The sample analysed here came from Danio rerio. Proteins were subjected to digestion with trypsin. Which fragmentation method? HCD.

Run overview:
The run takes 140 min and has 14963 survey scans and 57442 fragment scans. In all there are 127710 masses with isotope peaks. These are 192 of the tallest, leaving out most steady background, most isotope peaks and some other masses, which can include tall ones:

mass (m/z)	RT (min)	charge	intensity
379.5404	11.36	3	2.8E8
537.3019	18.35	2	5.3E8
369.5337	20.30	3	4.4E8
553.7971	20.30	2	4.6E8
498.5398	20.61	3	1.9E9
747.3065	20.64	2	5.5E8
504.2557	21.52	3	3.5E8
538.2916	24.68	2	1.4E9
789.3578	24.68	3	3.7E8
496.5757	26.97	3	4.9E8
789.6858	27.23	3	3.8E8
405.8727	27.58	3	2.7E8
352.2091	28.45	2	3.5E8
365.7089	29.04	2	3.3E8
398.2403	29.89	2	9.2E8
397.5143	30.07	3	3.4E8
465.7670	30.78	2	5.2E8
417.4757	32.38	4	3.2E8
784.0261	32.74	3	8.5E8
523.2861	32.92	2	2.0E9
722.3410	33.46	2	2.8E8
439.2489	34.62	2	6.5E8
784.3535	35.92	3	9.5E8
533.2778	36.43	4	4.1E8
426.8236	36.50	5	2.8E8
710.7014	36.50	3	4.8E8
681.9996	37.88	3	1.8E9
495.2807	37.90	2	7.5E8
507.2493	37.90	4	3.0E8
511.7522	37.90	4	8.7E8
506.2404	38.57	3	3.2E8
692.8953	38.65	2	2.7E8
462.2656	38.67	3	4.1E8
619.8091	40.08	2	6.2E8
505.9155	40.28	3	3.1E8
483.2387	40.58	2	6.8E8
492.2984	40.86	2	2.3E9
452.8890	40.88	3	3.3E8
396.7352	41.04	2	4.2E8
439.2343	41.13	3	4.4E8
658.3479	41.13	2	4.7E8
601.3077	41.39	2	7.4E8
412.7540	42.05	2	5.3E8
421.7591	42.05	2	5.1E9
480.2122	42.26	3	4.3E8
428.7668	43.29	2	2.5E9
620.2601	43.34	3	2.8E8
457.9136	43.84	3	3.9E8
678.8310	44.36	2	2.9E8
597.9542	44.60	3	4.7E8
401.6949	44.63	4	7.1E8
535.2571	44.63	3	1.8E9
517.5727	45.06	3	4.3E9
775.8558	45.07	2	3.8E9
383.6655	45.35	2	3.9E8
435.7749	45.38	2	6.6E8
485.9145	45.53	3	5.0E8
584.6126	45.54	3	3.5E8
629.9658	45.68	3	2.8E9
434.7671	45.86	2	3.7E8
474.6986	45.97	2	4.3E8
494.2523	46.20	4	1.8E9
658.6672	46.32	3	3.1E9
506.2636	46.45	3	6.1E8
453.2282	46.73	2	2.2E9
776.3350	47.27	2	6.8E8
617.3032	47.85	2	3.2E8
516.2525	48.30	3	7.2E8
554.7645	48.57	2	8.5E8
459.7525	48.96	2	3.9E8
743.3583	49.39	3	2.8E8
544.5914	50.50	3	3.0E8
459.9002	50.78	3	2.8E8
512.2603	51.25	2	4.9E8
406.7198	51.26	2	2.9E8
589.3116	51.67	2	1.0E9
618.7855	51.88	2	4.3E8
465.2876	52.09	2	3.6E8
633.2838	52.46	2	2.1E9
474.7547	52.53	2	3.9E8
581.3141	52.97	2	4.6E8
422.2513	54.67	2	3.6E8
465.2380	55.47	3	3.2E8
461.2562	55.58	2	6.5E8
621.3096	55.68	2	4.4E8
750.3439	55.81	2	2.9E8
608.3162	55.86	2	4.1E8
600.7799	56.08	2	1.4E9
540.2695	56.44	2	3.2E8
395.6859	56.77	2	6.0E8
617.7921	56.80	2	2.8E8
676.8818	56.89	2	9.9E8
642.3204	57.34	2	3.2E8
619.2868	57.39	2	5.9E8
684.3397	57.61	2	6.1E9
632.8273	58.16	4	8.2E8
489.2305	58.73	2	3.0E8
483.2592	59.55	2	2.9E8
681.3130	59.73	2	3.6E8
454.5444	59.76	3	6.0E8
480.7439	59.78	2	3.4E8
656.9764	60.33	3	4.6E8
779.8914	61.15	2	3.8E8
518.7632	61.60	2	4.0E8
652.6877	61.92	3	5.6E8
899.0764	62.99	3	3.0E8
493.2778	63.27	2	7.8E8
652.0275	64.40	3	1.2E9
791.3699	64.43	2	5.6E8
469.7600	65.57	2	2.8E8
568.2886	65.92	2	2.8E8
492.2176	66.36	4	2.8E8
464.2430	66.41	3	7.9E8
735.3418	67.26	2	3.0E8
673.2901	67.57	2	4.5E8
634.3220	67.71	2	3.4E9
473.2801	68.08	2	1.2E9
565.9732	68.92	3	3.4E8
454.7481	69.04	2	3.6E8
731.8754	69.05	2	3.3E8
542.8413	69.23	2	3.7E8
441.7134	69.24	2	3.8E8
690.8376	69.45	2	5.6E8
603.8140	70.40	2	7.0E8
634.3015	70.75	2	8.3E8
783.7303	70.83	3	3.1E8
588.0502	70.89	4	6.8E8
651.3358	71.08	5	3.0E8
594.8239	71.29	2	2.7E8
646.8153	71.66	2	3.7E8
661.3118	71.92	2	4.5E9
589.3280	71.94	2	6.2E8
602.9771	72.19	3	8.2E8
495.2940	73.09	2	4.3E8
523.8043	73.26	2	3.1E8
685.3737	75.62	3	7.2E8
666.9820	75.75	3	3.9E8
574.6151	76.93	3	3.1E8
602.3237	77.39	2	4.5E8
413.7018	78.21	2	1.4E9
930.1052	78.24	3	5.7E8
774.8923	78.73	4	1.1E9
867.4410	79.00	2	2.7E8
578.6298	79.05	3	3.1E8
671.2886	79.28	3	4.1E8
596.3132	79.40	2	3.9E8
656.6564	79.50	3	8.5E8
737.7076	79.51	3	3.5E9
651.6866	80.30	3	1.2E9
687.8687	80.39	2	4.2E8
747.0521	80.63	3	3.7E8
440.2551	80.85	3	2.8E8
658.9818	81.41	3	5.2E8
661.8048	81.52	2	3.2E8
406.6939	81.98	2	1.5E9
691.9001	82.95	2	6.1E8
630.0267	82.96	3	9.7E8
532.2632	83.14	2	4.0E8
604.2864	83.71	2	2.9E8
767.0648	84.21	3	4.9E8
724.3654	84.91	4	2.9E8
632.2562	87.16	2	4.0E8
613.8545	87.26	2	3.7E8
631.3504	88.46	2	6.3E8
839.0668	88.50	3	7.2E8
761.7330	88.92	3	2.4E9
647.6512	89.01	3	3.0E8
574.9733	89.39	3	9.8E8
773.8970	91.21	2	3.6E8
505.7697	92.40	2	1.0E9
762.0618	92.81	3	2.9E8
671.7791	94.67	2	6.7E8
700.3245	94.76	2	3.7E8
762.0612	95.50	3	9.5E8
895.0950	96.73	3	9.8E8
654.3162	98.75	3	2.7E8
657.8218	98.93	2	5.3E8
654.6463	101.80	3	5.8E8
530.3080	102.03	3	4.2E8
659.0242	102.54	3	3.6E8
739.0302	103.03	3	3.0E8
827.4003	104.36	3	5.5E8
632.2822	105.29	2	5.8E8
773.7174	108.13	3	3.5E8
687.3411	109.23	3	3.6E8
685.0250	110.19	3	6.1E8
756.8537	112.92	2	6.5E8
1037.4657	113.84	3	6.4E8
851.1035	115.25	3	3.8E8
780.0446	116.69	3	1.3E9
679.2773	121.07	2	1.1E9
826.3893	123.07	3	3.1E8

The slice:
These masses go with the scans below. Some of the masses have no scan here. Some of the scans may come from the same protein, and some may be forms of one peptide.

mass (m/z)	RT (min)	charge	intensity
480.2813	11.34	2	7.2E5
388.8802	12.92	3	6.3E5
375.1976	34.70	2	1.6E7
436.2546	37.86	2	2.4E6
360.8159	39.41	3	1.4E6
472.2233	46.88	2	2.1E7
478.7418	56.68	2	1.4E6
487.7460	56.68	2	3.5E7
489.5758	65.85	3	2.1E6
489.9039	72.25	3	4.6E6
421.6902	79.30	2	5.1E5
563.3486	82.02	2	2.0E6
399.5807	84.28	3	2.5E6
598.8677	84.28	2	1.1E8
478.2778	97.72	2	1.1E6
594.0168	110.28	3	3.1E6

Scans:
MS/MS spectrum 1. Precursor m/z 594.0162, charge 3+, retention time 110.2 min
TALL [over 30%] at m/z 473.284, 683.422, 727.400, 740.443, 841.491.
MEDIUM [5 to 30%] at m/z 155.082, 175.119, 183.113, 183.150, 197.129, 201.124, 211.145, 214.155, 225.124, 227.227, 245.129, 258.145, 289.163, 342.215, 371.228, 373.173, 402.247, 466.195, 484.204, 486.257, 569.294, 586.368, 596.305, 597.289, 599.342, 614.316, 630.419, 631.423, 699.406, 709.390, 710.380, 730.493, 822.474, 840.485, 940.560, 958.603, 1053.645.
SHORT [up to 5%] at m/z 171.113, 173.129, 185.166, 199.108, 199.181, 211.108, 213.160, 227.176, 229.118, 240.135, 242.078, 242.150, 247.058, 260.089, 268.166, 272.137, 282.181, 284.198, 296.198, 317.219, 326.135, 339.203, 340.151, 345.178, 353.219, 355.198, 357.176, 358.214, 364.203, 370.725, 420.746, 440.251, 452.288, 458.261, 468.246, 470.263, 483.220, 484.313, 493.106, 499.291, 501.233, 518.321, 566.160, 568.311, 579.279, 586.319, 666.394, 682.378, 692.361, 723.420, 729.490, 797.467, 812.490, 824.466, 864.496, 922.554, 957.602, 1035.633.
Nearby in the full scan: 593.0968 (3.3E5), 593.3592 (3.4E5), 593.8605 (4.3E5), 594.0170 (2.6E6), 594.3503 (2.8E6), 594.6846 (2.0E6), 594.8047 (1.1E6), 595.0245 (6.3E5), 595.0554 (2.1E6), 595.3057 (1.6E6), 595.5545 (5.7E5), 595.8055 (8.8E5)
Putative IDs: {"QLDSGLLLVTGPLAINR": 0.99}
Assignments:
  155.082 int. GP
  171.113 int. GL
  173.129 int. VT-CO
  175.119 y1
  183.113 int. VT-H2O
  183.150 int. PL-CO
  185.166 int. LV-CO
  199.181 int. LL-CO
  201.124 int. VT
  211.145 int. PL
  213.160 int. LV
  214.155 a2
  225.124 b2-NH3
  227.176 int. LL
  229.118 int. LD
  240.135 int. SGL-H2O
  242.078 int. DSG-H2O
  242.150 b2
  258.145 int. SGL
  260.089 int. DSG
  268.166 int. GPL
  272.137 y2-NH3
  282.181 int. PLA
  284.198 int. GLL
  289.163 y2
  339.203 int. GPLA
  340.151 b3-NH3
  342.215 y6++
  355.198 int. VTGP
  357.176 b3
  370.725 y7++
  371.228 int. SGLL
  373.173 int. LDSG
  402.247 y3
  473.284 y4
  483.220 b5-H2O
  484.204 b5-NH3
  501.233 b5
  518.321 y10-H2O++
  586.319 a6
  586.368 y5
  596.305 b6-H2O
  597.289 b6-NH3
  614.316 b6
  666.394 y6-NH3
  683.422 y6
  699.406 a7
  709.390 b7-H2O
  710.380 b7-NH3
  723.420 y7-NH3
  727.400 b7
  740.443 y7
  812.490 a8
  822.474 b8-H2O
  824.466 y8-NH3
  840.485 b8
  841.491 y8
  922.554 y9-H2O
  940.560 y9
  1035.633 y10-H2O
  1053.645 y10

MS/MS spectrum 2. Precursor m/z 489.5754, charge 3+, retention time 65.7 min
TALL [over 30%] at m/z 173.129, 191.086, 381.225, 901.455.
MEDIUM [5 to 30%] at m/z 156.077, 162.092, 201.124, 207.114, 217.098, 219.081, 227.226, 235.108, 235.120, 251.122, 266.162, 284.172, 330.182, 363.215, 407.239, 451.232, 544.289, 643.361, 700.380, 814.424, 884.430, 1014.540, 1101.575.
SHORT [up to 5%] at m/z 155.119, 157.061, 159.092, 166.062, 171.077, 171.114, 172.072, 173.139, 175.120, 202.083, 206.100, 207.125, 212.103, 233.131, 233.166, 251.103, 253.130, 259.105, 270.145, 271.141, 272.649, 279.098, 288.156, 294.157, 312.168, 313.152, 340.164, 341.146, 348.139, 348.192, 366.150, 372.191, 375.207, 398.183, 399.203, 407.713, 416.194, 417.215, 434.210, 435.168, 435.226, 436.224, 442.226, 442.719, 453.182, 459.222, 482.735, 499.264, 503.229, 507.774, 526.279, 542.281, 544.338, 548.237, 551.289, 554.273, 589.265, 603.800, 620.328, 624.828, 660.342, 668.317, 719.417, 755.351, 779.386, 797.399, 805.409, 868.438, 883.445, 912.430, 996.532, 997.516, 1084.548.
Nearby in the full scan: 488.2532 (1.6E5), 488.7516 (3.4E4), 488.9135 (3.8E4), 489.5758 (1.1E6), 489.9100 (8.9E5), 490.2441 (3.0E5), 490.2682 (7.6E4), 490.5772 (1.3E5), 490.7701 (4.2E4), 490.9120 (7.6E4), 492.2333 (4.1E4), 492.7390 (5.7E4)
Putative IDs: {"SMFSLSNGVYPHK": 0.99}
Assignments:
  172.072 int. NG
  173.129 int. SL-CO
  191.086 a2
  201.124 int. SL
  202.083 int. SN
  207.114 int. FS-CO
  207.125 int. PH-CO
  217.098 int. FS-H2O
  219.081 b2
  235.108 int. FS
  235.120 int. PH
  259.105 int. SNG
  266.162 y2-H2O
  270.145 int. SLS-H2O
  271.141 int. NGV
  272.649 y4++
  284.172 y2
  288.156 int. SLS
  330.182 int. FSL-H2O
  348.139 b3-H2O
  348.192 int. FSL
  363.215 y3-H2O
  366.150 b3
  372.191 int. LSNG
  381.225 y3
  398.183 int. YPH
  399.203 y7-NH3++
  407.713 y7++
  417.215 int. GVYP
  435.168 b4-H2O
  435.226 int. FSLS
  442.226 y8-H2O++
  442.719 y8-NH3++
  451.232 y8++
  453.182 b4
  499.264 y9-NH3++
  507.774 y9++
  526.279 y4-H2O
  542.281 y10-H2O++
  544.289 y4
  551.289 y10++
  624.828 y11++
  643.361 y5
  700.380 y6
  797.399 y7-NH3
  814.424 y7
  883.445 y8-H2O
  884.430 y8-NH3
  901.455 y8
  996.532 y9-H2O
  997.516 y9-NH3
  1014.540 y9
  1084.548 y10-NH3
  1101.575 y10

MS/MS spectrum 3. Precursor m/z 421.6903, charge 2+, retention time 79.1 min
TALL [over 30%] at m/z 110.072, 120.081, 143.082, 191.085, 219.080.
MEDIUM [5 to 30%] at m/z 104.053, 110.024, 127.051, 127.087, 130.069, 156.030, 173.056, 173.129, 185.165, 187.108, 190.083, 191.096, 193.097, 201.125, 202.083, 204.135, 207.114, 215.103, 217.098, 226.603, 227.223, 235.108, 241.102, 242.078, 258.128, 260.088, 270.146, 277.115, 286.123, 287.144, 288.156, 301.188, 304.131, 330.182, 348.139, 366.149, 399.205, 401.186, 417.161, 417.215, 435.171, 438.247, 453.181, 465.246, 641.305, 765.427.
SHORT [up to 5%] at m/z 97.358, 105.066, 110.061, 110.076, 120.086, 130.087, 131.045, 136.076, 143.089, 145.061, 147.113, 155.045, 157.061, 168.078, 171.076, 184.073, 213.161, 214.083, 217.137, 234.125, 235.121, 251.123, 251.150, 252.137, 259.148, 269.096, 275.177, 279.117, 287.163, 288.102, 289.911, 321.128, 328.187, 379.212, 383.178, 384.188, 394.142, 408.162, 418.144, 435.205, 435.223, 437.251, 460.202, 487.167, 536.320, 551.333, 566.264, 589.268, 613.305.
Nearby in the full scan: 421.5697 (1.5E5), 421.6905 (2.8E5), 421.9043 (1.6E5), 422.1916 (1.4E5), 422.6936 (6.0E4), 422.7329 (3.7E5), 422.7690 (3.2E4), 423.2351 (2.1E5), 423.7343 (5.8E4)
Relative to scan 2, the neutral mass is about 624.34 Da lighter. The peaks in common include that scan's b2, b3 and b4. Shifted by that mass: that scan's y7 to 190.083 (y2 here), y8 to 277.115 (y3 here).
Putative IDs: {"SMFSLSNG": 0.95}
Assignments:
  104.053 M immonium
  120.081 F immonium
  173.056 y2-NH3
  190.083 y2
  191.085 a2
  219.080 b2
  260.088 y3-NH3
  270.146 int. SLS-H2O
  277.115 y3
  288.156 int. SLS
  348.139 b3-H2O
  366.149 b3
  435.171 b4-H2O
  435.223 int. FSLS
  453.181 b4
  460.202 y5-NH3
  566.264 b5

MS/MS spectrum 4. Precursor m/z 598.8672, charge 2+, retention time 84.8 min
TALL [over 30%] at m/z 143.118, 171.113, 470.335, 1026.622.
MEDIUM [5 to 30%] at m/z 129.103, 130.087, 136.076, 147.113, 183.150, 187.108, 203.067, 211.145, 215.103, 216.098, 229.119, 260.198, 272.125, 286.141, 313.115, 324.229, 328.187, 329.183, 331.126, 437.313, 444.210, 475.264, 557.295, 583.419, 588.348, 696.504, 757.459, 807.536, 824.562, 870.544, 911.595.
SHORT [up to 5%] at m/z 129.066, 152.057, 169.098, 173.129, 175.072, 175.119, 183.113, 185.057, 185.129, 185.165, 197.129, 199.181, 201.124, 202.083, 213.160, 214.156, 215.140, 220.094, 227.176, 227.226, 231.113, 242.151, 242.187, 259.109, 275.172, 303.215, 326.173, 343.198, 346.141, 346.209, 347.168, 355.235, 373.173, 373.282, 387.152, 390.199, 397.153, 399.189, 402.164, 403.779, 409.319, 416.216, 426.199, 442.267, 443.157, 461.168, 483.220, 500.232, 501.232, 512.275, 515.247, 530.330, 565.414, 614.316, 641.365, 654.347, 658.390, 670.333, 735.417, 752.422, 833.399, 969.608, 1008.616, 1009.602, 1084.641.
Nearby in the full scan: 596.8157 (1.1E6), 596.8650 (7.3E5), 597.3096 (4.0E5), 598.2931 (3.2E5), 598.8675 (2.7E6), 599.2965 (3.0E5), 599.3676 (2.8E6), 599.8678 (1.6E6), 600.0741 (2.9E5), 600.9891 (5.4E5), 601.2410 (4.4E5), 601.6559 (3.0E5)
Putative IDs: {"AVDSQLLPLIK": 0.99}
Assignments:
  129.103 y1-H2O
  130.087 y1-NH3
  143.118 a2
  147.113 y1
  171.113 b2
  175.072 int. DS-CO
  183.150 int. LP-CO
  185.057 int. DS-H2O
  187.108 int. VD-CO
  199.181 int. LL-CO
  203.067 int. DS
  211.145 int. LP
  214.156 int. QL-CO
  215.103 int. VD
  216.098 int. SQ
  227.176 int. LL
  242.151 int. QL
  242.187 y2-H2O
  260.198 y2
  286.141 b3
  313.115 int. DSQ-H2O
  324.229 int. LLP
  329.183 int. SQL
  331.126 int. DSQ
  355.235 int. QLL
  373.173 b4
  373.282 y3
  437.313 int. LLPL
  442.267 int. SQLL
  444.210 int. DSQL
  470.335 y4
  483.220 b5-H2O
  501.232 b5
  583.419 y5
  614.316 b6
  696.504 y6
  807.536 y7-NH3
  824.562 y7
  911.595 y8
  1008.616 y9-H2O
  1009.602 y9-NH3
  1026.622 y9

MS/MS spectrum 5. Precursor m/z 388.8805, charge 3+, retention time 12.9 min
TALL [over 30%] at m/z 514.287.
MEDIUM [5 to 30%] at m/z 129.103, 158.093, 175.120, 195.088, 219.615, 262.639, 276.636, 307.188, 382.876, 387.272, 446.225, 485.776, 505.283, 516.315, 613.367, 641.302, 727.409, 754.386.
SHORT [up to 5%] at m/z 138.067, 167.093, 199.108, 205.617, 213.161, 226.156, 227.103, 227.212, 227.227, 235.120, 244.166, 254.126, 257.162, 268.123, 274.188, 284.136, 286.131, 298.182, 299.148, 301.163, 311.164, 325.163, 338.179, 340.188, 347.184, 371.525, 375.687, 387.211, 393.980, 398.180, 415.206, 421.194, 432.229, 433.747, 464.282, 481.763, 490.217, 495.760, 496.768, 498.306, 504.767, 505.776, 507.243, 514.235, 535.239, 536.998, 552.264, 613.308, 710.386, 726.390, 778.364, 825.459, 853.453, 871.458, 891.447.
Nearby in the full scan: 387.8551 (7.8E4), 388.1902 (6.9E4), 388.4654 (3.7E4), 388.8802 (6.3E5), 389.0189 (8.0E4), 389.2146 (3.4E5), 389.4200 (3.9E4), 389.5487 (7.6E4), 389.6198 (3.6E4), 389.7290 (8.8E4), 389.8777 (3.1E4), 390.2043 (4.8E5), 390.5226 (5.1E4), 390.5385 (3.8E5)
Putative IDs: {"HGSRNPELVR": 0.99}
Assignments:
  158.093 y1-NH3
  167.093 a2
  175.120 y1
  195.088 b2
  199.108 int. PE-CO
  213.161 int. LV
  219.615 b4++
  227.103 int. PE
  254.126 a3
  257.162 y2-NH3
  268.123 b5-NH3++
  274.188 y2
  276.636 b5++
  298.182 y5-H2O++
  301.163 int. GSR
  307.188 y5++
  325.163 b6++
  340.188 int. PEL
  382.876 prec-H2O+++
  387.272 y3
  415.206 int. GSRN
  421.194 b4-NH3
  433.747 y7-NH3++
  446.225 b8++
  485.776 y8++
  495.760 b9++
  498.306 y4-H2O
  505.283 y9-H2O++
  505.776 y9-NH3++
  514.287 y9++
  516.315 y4
  535.239 b5-NH3
  552.264 b5
  613.367 y5
  710.386 y6-NH3
  727.409 y6
  778.364 b7
  891.447 b8

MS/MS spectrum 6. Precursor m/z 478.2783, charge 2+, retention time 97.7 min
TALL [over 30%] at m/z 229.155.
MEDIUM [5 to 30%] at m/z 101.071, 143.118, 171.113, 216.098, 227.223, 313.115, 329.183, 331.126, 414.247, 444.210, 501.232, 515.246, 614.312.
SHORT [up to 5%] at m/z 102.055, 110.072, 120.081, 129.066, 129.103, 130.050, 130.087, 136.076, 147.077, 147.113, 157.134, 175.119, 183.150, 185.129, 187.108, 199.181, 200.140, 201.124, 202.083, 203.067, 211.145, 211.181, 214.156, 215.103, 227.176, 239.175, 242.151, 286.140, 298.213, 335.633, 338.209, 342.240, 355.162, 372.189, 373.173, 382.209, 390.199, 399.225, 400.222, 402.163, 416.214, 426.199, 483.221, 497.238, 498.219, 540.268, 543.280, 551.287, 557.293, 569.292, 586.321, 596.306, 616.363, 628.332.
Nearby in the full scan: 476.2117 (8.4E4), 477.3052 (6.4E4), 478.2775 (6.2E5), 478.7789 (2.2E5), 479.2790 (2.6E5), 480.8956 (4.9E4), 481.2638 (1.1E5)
Compared with scan 4, the neutral mass is about 241.18 Da lighter. Recurring here: scan 4's b2, b3, b4, b5 and b6. Moved by the same mass: scan 4's y4 to 229.155 (y2 here), y5 to 342.240 (y3 here).
Putative IDs: {"AVDSQLLPL": 0.99}
Assignments:
  101.071 Q immonium
  143.118 a2
  171.113 b2
  187.108 int. VD-CO
  199.181 int. LL-CO
  203.067 int. DS
  211.145 y2-H2O
  214.156 int. QL-CO
  215.103 int. VD
  216.098 int. SQ
  227.176 int. LL
  229.155 y2
  242.151 int. QL
  286.140 b3
  313.115 int. DSQ-H2O
  329.183 int. SQL
  331.126 int. DSQ
  342.240 y3
  355.162 b4-H2O
  373.173 b4
  444.210 int. DSQL
  483.221 b5-H2O
  501.232 b5
  586.321 a6
  596.306 b6-H2O
  614.312 b6

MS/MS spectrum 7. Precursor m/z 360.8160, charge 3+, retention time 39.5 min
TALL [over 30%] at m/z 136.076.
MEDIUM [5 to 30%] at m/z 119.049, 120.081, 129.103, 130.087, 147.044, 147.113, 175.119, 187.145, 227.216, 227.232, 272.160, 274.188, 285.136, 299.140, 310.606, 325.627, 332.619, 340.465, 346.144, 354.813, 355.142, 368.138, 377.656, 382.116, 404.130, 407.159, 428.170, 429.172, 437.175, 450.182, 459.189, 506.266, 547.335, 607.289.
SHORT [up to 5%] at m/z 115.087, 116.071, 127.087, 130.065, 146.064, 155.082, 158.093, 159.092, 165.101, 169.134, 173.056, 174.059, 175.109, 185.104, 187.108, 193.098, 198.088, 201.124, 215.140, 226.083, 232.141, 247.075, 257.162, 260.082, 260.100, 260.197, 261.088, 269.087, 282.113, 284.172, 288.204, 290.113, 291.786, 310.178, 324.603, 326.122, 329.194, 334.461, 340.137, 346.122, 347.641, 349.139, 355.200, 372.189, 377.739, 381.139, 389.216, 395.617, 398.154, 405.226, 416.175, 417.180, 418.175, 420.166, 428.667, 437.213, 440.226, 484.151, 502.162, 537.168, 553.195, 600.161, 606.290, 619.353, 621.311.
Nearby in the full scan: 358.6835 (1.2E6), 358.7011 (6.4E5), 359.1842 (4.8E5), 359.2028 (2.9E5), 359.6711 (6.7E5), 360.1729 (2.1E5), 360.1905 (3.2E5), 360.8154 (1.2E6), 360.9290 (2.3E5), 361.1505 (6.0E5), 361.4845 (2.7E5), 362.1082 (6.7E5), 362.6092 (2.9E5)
Putative IDs: {"YYPTEDVR plus a calcium ion in place of two protons (+37.947 Da), site not determined": 0.90}
Assignments:
  136.076 Y immonium
  158.093 y1-NH3
  175.119 y1
  257.162 y2-NH3
  274.188 y2
  299.140 a2
  354.813 prec-H2O+++
  355.142 prec-NH3+++
  372.189 y3-NH3
  377.656 y6++
  389.216 y3
  450.182 y7-H2O++
  459.189 y7++

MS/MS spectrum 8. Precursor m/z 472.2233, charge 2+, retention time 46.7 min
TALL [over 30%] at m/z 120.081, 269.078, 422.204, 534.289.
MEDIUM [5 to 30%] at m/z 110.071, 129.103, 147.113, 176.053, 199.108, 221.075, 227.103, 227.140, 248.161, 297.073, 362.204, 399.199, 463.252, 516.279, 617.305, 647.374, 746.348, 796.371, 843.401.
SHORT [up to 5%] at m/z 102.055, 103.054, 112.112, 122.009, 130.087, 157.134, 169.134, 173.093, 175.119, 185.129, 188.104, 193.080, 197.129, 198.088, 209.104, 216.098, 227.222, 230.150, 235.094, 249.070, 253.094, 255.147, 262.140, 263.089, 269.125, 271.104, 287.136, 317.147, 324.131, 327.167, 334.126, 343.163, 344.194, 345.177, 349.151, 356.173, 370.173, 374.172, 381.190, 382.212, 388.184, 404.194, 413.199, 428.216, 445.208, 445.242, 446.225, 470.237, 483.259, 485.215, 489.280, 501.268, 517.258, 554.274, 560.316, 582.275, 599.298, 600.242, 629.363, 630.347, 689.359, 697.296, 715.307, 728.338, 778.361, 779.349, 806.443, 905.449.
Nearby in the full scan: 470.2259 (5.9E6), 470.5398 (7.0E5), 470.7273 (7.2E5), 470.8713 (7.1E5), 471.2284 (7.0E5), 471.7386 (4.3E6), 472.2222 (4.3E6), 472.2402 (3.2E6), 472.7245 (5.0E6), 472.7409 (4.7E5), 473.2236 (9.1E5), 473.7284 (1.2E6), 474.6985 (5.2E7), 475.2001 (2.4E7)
Putative IDs: {"FC[+45.9877]IATNTK": 0.90}
Assignments:
  120.081 F immonium
  129.103 y1-H2O
  130.087 y1-NH3
  147.113 y1
  157.134 int. IA-CO
  173.093 int. AT
  185.129 int. IA
  188.104 int. TN-CO
  198.088 int. TN-H2O
  216.098 int. TN
  230.150 y2-H2O
  235.094 int. C[+45.9877]I-CO
  248.161 y2
  263.089 int. C[+45.9877]I
  269.078 a2
  269.125 int. ATN-H2O
  287.136 int. ATN
  297.073 b2
  317.147 int. TNT
  334.126 int. C[+45.9877]IA
  344.194 y3-H2O
  345.177 y3-NH3
  362.204 y3
  388.184 int. ATNT
  445.242 y4-H2O
  446.225 y4-NH3
  463.252 y4
  516.279 y5-H2O
  517.258 y5-NH3
  534.289 y5
  629.363 y6-H2O
  630.347 y6-NH3
  647.374 y6
  778.361 y7-H2O
  779.349 y7-NH3
  796.371 y7

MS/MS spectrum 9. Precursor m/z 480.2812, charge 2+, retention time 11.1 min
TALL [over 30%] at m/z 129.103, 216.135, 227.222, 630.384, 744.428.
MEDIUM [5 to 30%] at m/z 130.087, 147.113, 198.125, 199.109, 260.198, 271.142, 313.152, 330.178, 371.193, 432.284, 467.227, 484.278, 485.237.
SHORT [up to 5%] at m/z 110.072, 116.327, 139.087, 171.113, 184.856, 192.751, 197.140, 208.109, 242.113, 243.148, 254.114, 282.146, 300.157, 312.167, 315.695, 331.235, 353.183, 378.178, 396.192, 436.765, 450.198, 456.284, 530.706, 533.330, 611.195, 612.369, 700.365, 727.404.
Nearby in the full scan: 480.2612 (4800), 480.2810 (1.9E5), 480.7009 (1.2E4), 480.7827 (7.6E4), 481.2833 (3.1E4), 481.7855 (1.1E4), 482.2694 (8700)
Putative IDs: {"SKNPTTAIK": 0.99}
Assignments:
  129.103 y1-H2O
  130.087 y1-NH3
  147.113 y1
  198.125 b2-H2O
  199.109 b2-NH3
  216.135 b2
  243.148 int. KN
  260.198 y2
  282.146 int. PTT-H2O
  300.157 int. PTT
  312.167 b3-H2O
  313.152 b3-NH3
  315.695 y6++
  330.178 b3
  331.235 y3
  371.193 int. PTTA
  432.284 y4
  436.765 y8++
  484.278 int. PTTAI
  533.330 y5
  612.369 y6-H2O
  630.384 y6
  700.365 b7
  727.404 y7-NH3
  744.428 y7

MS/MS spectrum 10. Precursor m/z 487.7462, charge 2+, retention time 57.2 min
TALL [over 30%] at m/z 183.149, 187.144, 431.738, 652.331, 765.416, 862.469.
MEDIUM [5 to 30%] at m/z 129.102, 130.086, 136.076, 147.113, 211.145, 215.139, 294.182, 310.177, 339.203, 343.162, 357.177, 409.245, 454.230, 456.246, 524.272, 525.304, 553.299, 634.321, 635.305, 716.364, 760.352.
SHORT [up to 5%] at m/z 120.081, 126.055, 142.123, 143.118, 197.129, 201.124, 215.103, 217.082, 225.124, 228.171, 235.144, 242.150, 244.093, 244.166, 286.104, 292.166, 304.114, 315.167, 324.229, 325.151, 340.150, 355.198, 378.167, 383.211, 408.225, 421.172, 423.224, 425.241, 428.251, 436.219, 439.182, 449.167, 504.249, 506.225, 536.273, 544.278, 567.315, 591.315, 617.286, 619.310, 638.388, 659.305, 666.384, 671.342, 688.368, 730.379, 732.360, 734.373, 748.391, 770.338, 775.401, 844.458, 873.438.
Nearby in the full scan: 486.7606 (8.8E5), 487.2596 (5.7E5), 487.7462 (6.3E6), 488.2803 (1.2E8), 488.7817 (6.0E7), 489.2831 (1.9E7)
Putative IDs: {"TLTDSYFK": 0.98}
Assignments:
  120.081 F immonium
  129.102 y1-H2O
  130.086 y1-NH3
  136.076 Y immonium
  147.113 y1
  187.144 a2
  197.129 b2-H2O
  215.139 b2
  294.182 y2
  544.278 y4
  659.305 y5
  760.352 y6
  873.438 y7

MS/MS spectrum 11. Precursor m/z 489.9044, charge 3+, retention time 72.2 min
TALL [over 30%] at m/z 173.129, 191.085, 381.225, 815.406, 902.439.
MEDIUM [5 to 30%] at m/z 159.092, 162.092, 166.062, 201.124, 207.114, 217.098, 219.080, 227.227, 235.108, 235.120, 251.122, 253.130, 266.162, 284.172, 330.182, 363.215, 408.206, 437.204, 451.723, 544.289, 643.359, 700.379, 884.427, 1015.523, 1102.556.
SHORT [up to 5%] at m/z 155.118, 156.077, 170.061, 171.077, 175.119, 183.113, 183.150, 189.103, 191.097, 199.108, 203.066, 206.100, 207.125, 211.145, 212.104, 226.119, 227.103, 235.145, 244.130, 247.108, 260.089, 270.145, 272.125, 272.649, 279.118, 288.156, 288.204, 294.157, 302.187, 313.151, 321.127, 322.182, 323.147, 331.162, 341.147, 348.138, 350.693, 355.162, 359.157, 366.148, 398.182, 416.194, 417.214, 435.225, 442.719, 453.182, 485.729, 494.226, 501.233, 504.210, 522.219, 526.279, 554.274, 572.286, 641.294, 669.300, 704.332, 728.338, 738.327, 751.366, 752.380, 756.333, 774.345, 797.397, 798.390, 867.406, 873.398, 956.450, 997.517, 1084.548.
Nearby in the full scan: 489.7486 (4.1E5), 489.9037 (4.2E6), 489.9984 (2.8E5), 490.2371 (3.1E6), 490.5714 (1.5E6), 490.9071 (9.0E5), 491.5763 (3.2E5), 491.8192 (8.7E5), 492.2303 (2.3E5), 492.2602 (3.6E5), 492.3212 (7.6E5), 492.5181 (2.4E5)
Against scan 2, this peptide measures about 0.99 Da heavier. Recurring here: scan 2's b3, b4, y2, y3, y4, y4++, y5 and y6. Shifted by that mass, divided by the ion's charge: that scan's y7 to 815.406, y7++ to 408.206, y8 to 902.439, y8++ to 451.723, y9 to 1015.523.
Putative IDs: {"SMFSLSN(+0.98)GVYPHK": 0.99}
Assignments:
  173.129 int. SL-CO
  183.113 int. SL-H2O
  191.085 a2
  201.124 int. SL
  203.066 int. SN(+0.98)
  207.114 int. FS-CO
  207.125 int. PH-CO
  217.098 int. FS-H2O
  219.080 b2
  235.108 int. FS
  235.120 int. PH
  251.122 int. MF-CO
  260.089 int. SN(+0.98)G
  266.162 y2-H2O
  270.145 int. SLS-H2O
  272.125 int. N(+0.98)GV
  272.649 y4++
  279.118 int. MF
  284.172 y2
  288.156 int. SLS
  322.182 y5++
  348.138 b3-H2O
  350.693 y6++
  359.157 int. SN(+0.98)GV
  363.215 y3-H2O
  366.148 b3
  381.225 y3
  398.182 int. YPH
  408.206 y7++
  417.214 y11+++
  435.225 int. FSLS
  442.719 y8-H2O++
  451.723 y8++
  453.182 b4
  526.279 y4-H2O
  544.289 y4
  643.359 y5
  700.379 y6
  815.406 y7
  884.427 y8-H2O
  902.439 y8
  997.517 y9-H2O
  1015.523 y9
  1084.548 y10-H2O
  1102.556 y10

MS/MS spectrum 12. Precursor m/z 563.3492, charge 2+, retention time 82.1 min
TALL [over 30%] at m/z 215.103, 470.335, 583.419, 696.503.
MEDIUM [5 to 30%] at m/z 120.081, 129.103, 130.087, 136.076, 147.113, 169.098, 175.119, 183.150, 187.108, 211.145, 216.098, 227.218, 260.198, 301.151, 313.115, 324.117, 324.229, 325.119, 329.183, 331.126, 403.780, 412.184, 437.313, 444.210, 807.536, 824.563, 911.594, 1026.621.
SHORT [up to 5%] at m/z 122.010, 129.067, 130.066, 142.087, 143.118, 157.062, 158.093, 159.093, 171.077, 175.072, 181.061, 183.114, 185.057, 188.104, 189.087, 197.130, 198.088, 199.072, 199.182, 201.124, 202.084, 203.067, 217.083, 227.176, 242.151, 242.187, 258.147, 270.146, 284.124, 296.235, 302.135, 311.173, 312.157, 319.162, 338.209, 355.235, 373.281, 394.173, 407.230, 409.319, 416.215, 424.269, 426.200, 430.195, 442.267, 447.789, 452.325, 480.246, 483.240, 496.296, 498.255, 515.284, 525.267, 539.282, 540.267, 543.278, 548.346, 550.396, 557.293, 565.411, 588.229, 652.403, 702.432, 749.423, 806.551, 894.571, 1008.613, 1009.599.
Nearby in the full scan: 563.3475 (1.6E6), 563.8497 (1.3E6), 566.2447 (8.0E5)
Against scan 4, this peptide measures about 71.04 Da lighter. The peaks in common include that scan's y2, y3, y4, y5, y6, y7, y8 and y9. Moved by the same mass: that scan's b3 to 215.103 (b2 here), b4 to 302.135 (b3 here), b5 to 430.195 (b4 here), b6 to 543.278 (b5 here).
Putative IDs: {"VDSQLLPLIK": 0.99}
Assignments:
  129.103 y1-H2O
  130.087 y1-NH3
  147.113 y1
  175.072 int. DS-CO
  183.150 int. LP-CO
  185.057 int. DS-H2O
  187.108 a2
  188.104 int. SQ-CO
  198.088 int. SQ-H2O
  199.182 int. LL-CO
  203.067 int. DS
  211.145 int. LP
  215.103 b2
  216.098 int. SQ
  227.176 int. LL
  242.151 int. QL
  242.187 y2-H2O
  260.198 y2
  284.124 b3-H2O
  302.135 b3
  311.173 int. SQL-H2O
  313.115 int. DSQ-H2O
  324.229 int. LLP
  329.183 int. SQL
  331.126 int. DSQ
  355.235 int. QLL
  373.281 y3
  412.184 b4-H2O
  430.195 b4
  437.313 int. LLPL
  442.267 int. SQLL
  444.210 int. DSQL
  447.789 y8-NH3++
  452.325 y4-H2O
  470.335 y4
  515.284 a5
  525.267 b5-H2O
  543.278 b5
  583.419 y5
  696.503 y6
  807.536 y7-NH3
  824.563 y7
  894.571 y8-NH3
  911.594 y8
  1008.613 y9-H2O
  1009.599 y9-NH3
  1026.621 y9

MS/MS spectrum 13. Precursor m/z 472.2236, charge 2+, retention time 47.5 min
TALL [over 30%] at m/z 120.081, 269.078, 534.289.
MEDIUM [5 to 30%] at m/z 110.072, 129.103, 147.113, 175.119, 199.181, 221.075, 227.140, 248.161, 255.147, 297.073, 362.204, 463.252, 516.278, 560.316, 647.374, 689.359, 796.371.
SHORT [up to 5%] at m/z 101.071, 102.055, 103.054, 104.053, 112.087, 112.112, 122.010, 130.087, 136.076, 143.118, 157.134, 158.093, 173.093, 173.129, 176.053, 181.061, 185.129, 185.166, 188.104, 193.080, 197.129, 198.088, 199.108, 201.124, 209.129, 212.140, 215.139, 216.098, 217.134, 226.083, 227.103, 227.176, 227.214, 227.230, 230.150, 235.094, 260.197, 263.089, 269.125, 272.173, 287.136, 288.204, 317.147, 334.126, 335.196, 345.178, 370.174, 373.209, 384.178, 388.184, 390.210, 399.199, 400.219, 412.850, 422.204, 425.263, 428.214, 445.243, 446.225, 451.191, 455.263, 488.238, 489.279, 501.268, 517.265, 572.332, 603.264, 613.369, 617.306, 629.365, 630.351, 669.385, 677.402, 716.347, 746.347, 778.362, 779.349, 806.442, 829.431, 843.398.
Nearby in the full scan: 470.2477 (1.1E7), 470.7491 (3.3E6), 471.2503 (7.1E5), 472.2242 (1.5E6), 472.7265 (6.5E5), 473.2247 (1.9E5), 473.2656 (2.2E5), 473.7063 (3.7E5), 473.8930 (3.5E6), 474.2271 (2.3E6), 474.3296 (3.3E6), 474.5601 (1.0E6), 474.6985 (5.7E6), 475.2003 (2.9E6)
Same precursor as scan 8. Recurring here: that scan's b2, y1, y2, y3, y4, y5, y6 and y7.
Putative IDs: {"FC[+45.9877]IATNTK": 0.90}
Assignments:
  120.081 F immonium
  129.103 y1-H2O
  130.087 y1-NH3
  147.113 y1
  157.134 int. IA-CO
  173.093 int. AT
  185.129 int. IA
  188.104 int. TN-CO
  198.088 int. TN-H2O
  216.098 int. TN
  230.150 y2-H2O
  235.094 int. C[+45.9877]I-CO
  248.161 y2
  263.089 int. C[+45.9877]I
  269.078 a2
  269.125 int. ATN-H2O
  287.136 int. ATN
  297.073 b2
  317.147 int. TNT
  334.126 int. C[+45.9877]IA
  345.178 y3-NH3
  362.204 y3
  388.184 int. ATNT
  400.219 int. IATN
  445.243 y4-H2O
  446.225 y4-NH3
  463.252 y4
  516.278 y5-H2O
  517.265 y5-NH3
  534.289 y5
  629.365 y6-H2O
  630.351 y6-NH3
  647.374 y6
  778.362 y7-H2O
  779.349 y7-NH3
  796.371 y7

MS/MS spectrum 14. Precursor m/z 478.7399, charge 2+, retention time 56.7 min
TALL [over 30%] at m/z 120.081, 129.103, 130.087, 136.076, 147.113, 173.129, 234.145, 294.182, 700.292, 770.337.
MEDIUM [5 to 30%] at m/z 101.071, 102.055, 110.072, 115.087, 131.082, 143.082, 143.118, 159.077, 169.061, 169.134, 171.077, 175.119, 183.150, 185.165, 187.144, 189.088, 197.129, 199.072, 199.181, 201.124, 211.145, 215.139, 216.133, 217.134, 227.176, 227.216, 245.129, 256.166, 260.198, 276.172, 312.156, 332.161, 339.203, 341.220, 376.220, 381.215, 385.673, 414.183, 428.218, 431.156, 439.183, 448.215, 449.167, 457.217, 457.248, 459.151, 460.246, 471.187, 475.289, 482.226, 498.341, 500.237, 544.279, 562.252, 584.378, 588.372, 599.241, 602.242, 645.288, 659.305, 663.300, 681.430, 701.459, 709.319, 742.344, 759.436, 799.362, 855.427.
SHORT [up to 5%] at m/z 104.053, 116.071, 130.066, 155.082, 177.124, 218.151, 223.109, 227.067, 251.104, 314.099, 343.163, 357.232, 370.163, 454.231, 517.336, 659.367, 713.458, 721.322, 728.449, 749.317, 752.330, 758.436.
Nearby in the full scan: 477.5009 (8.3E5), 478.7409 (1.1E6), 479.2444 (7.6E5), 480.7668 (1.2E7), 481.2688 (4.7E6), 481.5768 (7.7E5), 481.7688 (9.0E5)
Against scan 10, this peptide measures about 18.01 Da lighter. The peaks in common include scan 10's b2, y1, y2, y4 and y5. Moved by the same mass: scan 10's y6 to 742.344, y7 to 855.427.
Putative IDs: {"TLT(-18.01)DSYFK": 0.90}
Assignments:
  120.081 F immonium
  129.103 y1-H2O
  130.087 y1-NH3
  136.076 Y immonium
  147.113 y1
  187.144 a2
  197.129 b2-H2O
  215.139 b2
  276.172 y2-H2O
  294.182 y2
  312.156 int. LT(-18.01)D
  428.218 y7++
  449.167 int. T(-18.01)DSY
  457.248 y3
  482.226 b5-H2O
  500.237 b5
  544.279 y4
  645.288 b6-H2O
  659.305 y5
  663.300 b6
  742.344 y6
  855.427 y7

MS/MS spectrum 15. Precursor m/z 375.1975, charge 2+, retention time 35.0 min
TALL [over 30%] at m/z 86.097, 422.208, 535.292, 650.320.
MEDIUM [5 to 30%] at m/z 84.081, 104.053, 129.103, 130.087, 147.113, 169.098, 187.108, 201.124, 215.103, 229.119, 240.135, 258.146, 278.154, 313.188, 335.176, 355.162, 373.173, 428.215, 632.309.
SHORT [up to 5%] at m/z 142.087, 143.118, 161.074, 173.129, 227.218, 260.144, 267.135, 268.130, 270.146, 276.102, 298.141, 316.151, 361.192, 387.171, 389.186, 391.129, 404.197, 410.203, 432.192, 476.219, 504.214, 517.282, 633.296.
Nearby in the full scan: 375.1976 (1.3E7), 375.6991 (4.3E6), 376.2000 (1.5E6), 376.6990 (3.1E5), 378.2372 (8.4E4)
Putative IDs: {"VDISGMK": 0.99}
Assignments:
  84.081 K-NH3 immonium
  86.097 L/I immonium
  104.053 M immonium
  129.103 y1-H2O
  130.087 y1-NH3
  147.113 y1
  173.129 int. IS-CO
  187.108 a2
  201.124 int. IS
  215.103 b2
  229.119 int. DI
  240.135 int. ISG-H2O
  258.146 int. ISG
  260.144 y2-H2O
  276.102 int. SGM
  278.154 y2
  298.141 int. DIS-H2O
  316.151 int. DIS
  335.176 y3
  373.173 int. DISG
  389.186 int. ISGM
  404.197 y4-H2O
  422.208 y4
  517.282 y5-H2O
  535.292 y5
  632.309 y6-H2O
  633.296 y6-NH3
  650.320 y6

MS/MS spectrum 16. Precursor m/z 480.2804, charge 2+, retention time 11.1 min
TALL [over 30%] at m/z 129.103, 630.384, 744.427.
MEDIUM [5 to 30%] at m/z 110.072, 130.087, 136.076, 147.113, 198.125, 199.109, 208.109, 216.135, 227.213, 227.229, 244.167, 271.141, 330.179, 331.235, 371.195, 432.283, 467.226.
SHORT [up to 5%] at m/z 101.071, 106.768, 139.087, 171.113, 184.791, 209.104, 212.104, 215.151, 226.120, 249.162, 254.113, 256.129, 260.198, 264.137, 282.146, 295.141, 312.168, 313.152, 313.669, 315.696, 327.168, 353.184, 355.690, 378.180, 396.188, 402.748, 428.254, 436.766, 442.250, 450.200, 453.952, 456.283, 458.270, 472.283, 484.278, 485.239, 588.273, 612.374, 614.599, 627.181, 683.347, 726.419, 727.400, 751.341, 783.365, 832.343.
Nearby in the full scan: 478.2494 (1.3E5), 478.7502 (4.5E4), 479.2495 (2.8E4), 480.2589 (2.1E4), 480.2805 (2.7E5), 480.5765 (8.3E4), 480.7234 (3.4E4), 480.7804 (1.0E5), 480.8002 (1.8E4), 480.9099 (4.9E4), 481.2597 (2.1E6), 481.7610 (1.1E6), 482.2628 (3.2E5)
Same precursor as scan 9 and at about the same time. Recurring here: that scan's y1, y2, y3, y4, y6, y6++, y7 and y8++.
Putative IDs: {"SKNPTTAIK": 0.99}
Assignments:
  129.103 y1-H2O
  130.087 y1-NH3
  147.113 y1
  198.125 b2-H2O
  199.109 b2-NH3
  212.104 int. NP
  216.135 b2
  256.129 b5-NH3++
  260.198 y2
  312.168 b3-H2O
  313.152 b3-NH3
  315.696 y6++
  330.179 b3
  331.235 y3
  371.195 int. PTTA
  428.254 y8-NH3++
  432.283 y4
  436.766 y8++
  484.278 int. PTTAI
  612.374 y6-H2O
  630.384 y6
  726.419 y7-H2O
  727.400 y7-NH3
  744.427 y7

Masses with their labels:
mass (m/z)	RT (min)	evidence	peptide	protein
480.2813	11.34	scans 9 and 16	SKNPTTAIK	rpl6
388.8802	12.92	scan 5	HGSRNPELVR	rpl6
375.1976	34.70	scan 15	VDISGMK	rpl6
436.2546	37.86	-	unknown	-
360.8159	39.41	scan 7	YYPTEDVR + a calcium ion in place of two protons (+37.947 Da) (site open)	rpl6
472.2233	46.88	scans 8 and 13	FC[+45.9877]IATNTK	rpl6
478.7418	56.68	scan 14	TLT(-18.01)DSYFK	rpl6
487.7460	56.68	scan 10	TLTDSYFK	rpl6
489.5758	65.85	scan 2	SMFSLSNGVYPHK	rpl6
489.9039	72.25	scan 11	SMFSLSN(+0.98)GVYPHK	rpl6
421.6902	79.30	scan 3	SMFSLSNG	rpl6
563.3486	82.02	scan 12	VDSQLLPLIK	rpl6
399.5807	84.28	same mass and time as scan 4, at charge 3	AVDSQLLPLIK	rpl6
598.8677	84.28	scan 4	AVDSQLLPLIK	rpl6
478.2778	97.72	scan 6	AVDSQLLPL	rpl6
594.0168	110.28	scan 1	QLDSGLLLVTGPLAINR	rpl6

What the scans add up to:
- Scans 1, 2, 3, 4, 5, 6, 7, 8, 9, 10, 11, 12, 13, 14, 15 and 16: 12 peptides of Large ribosomal subunit protein eL6 (rpl6, Q567N5). These scans cover residues 13-22, 63-71, 92-99, 144-160, 170-184, 188-195, 229-239 and 250-262 of its 265 residues.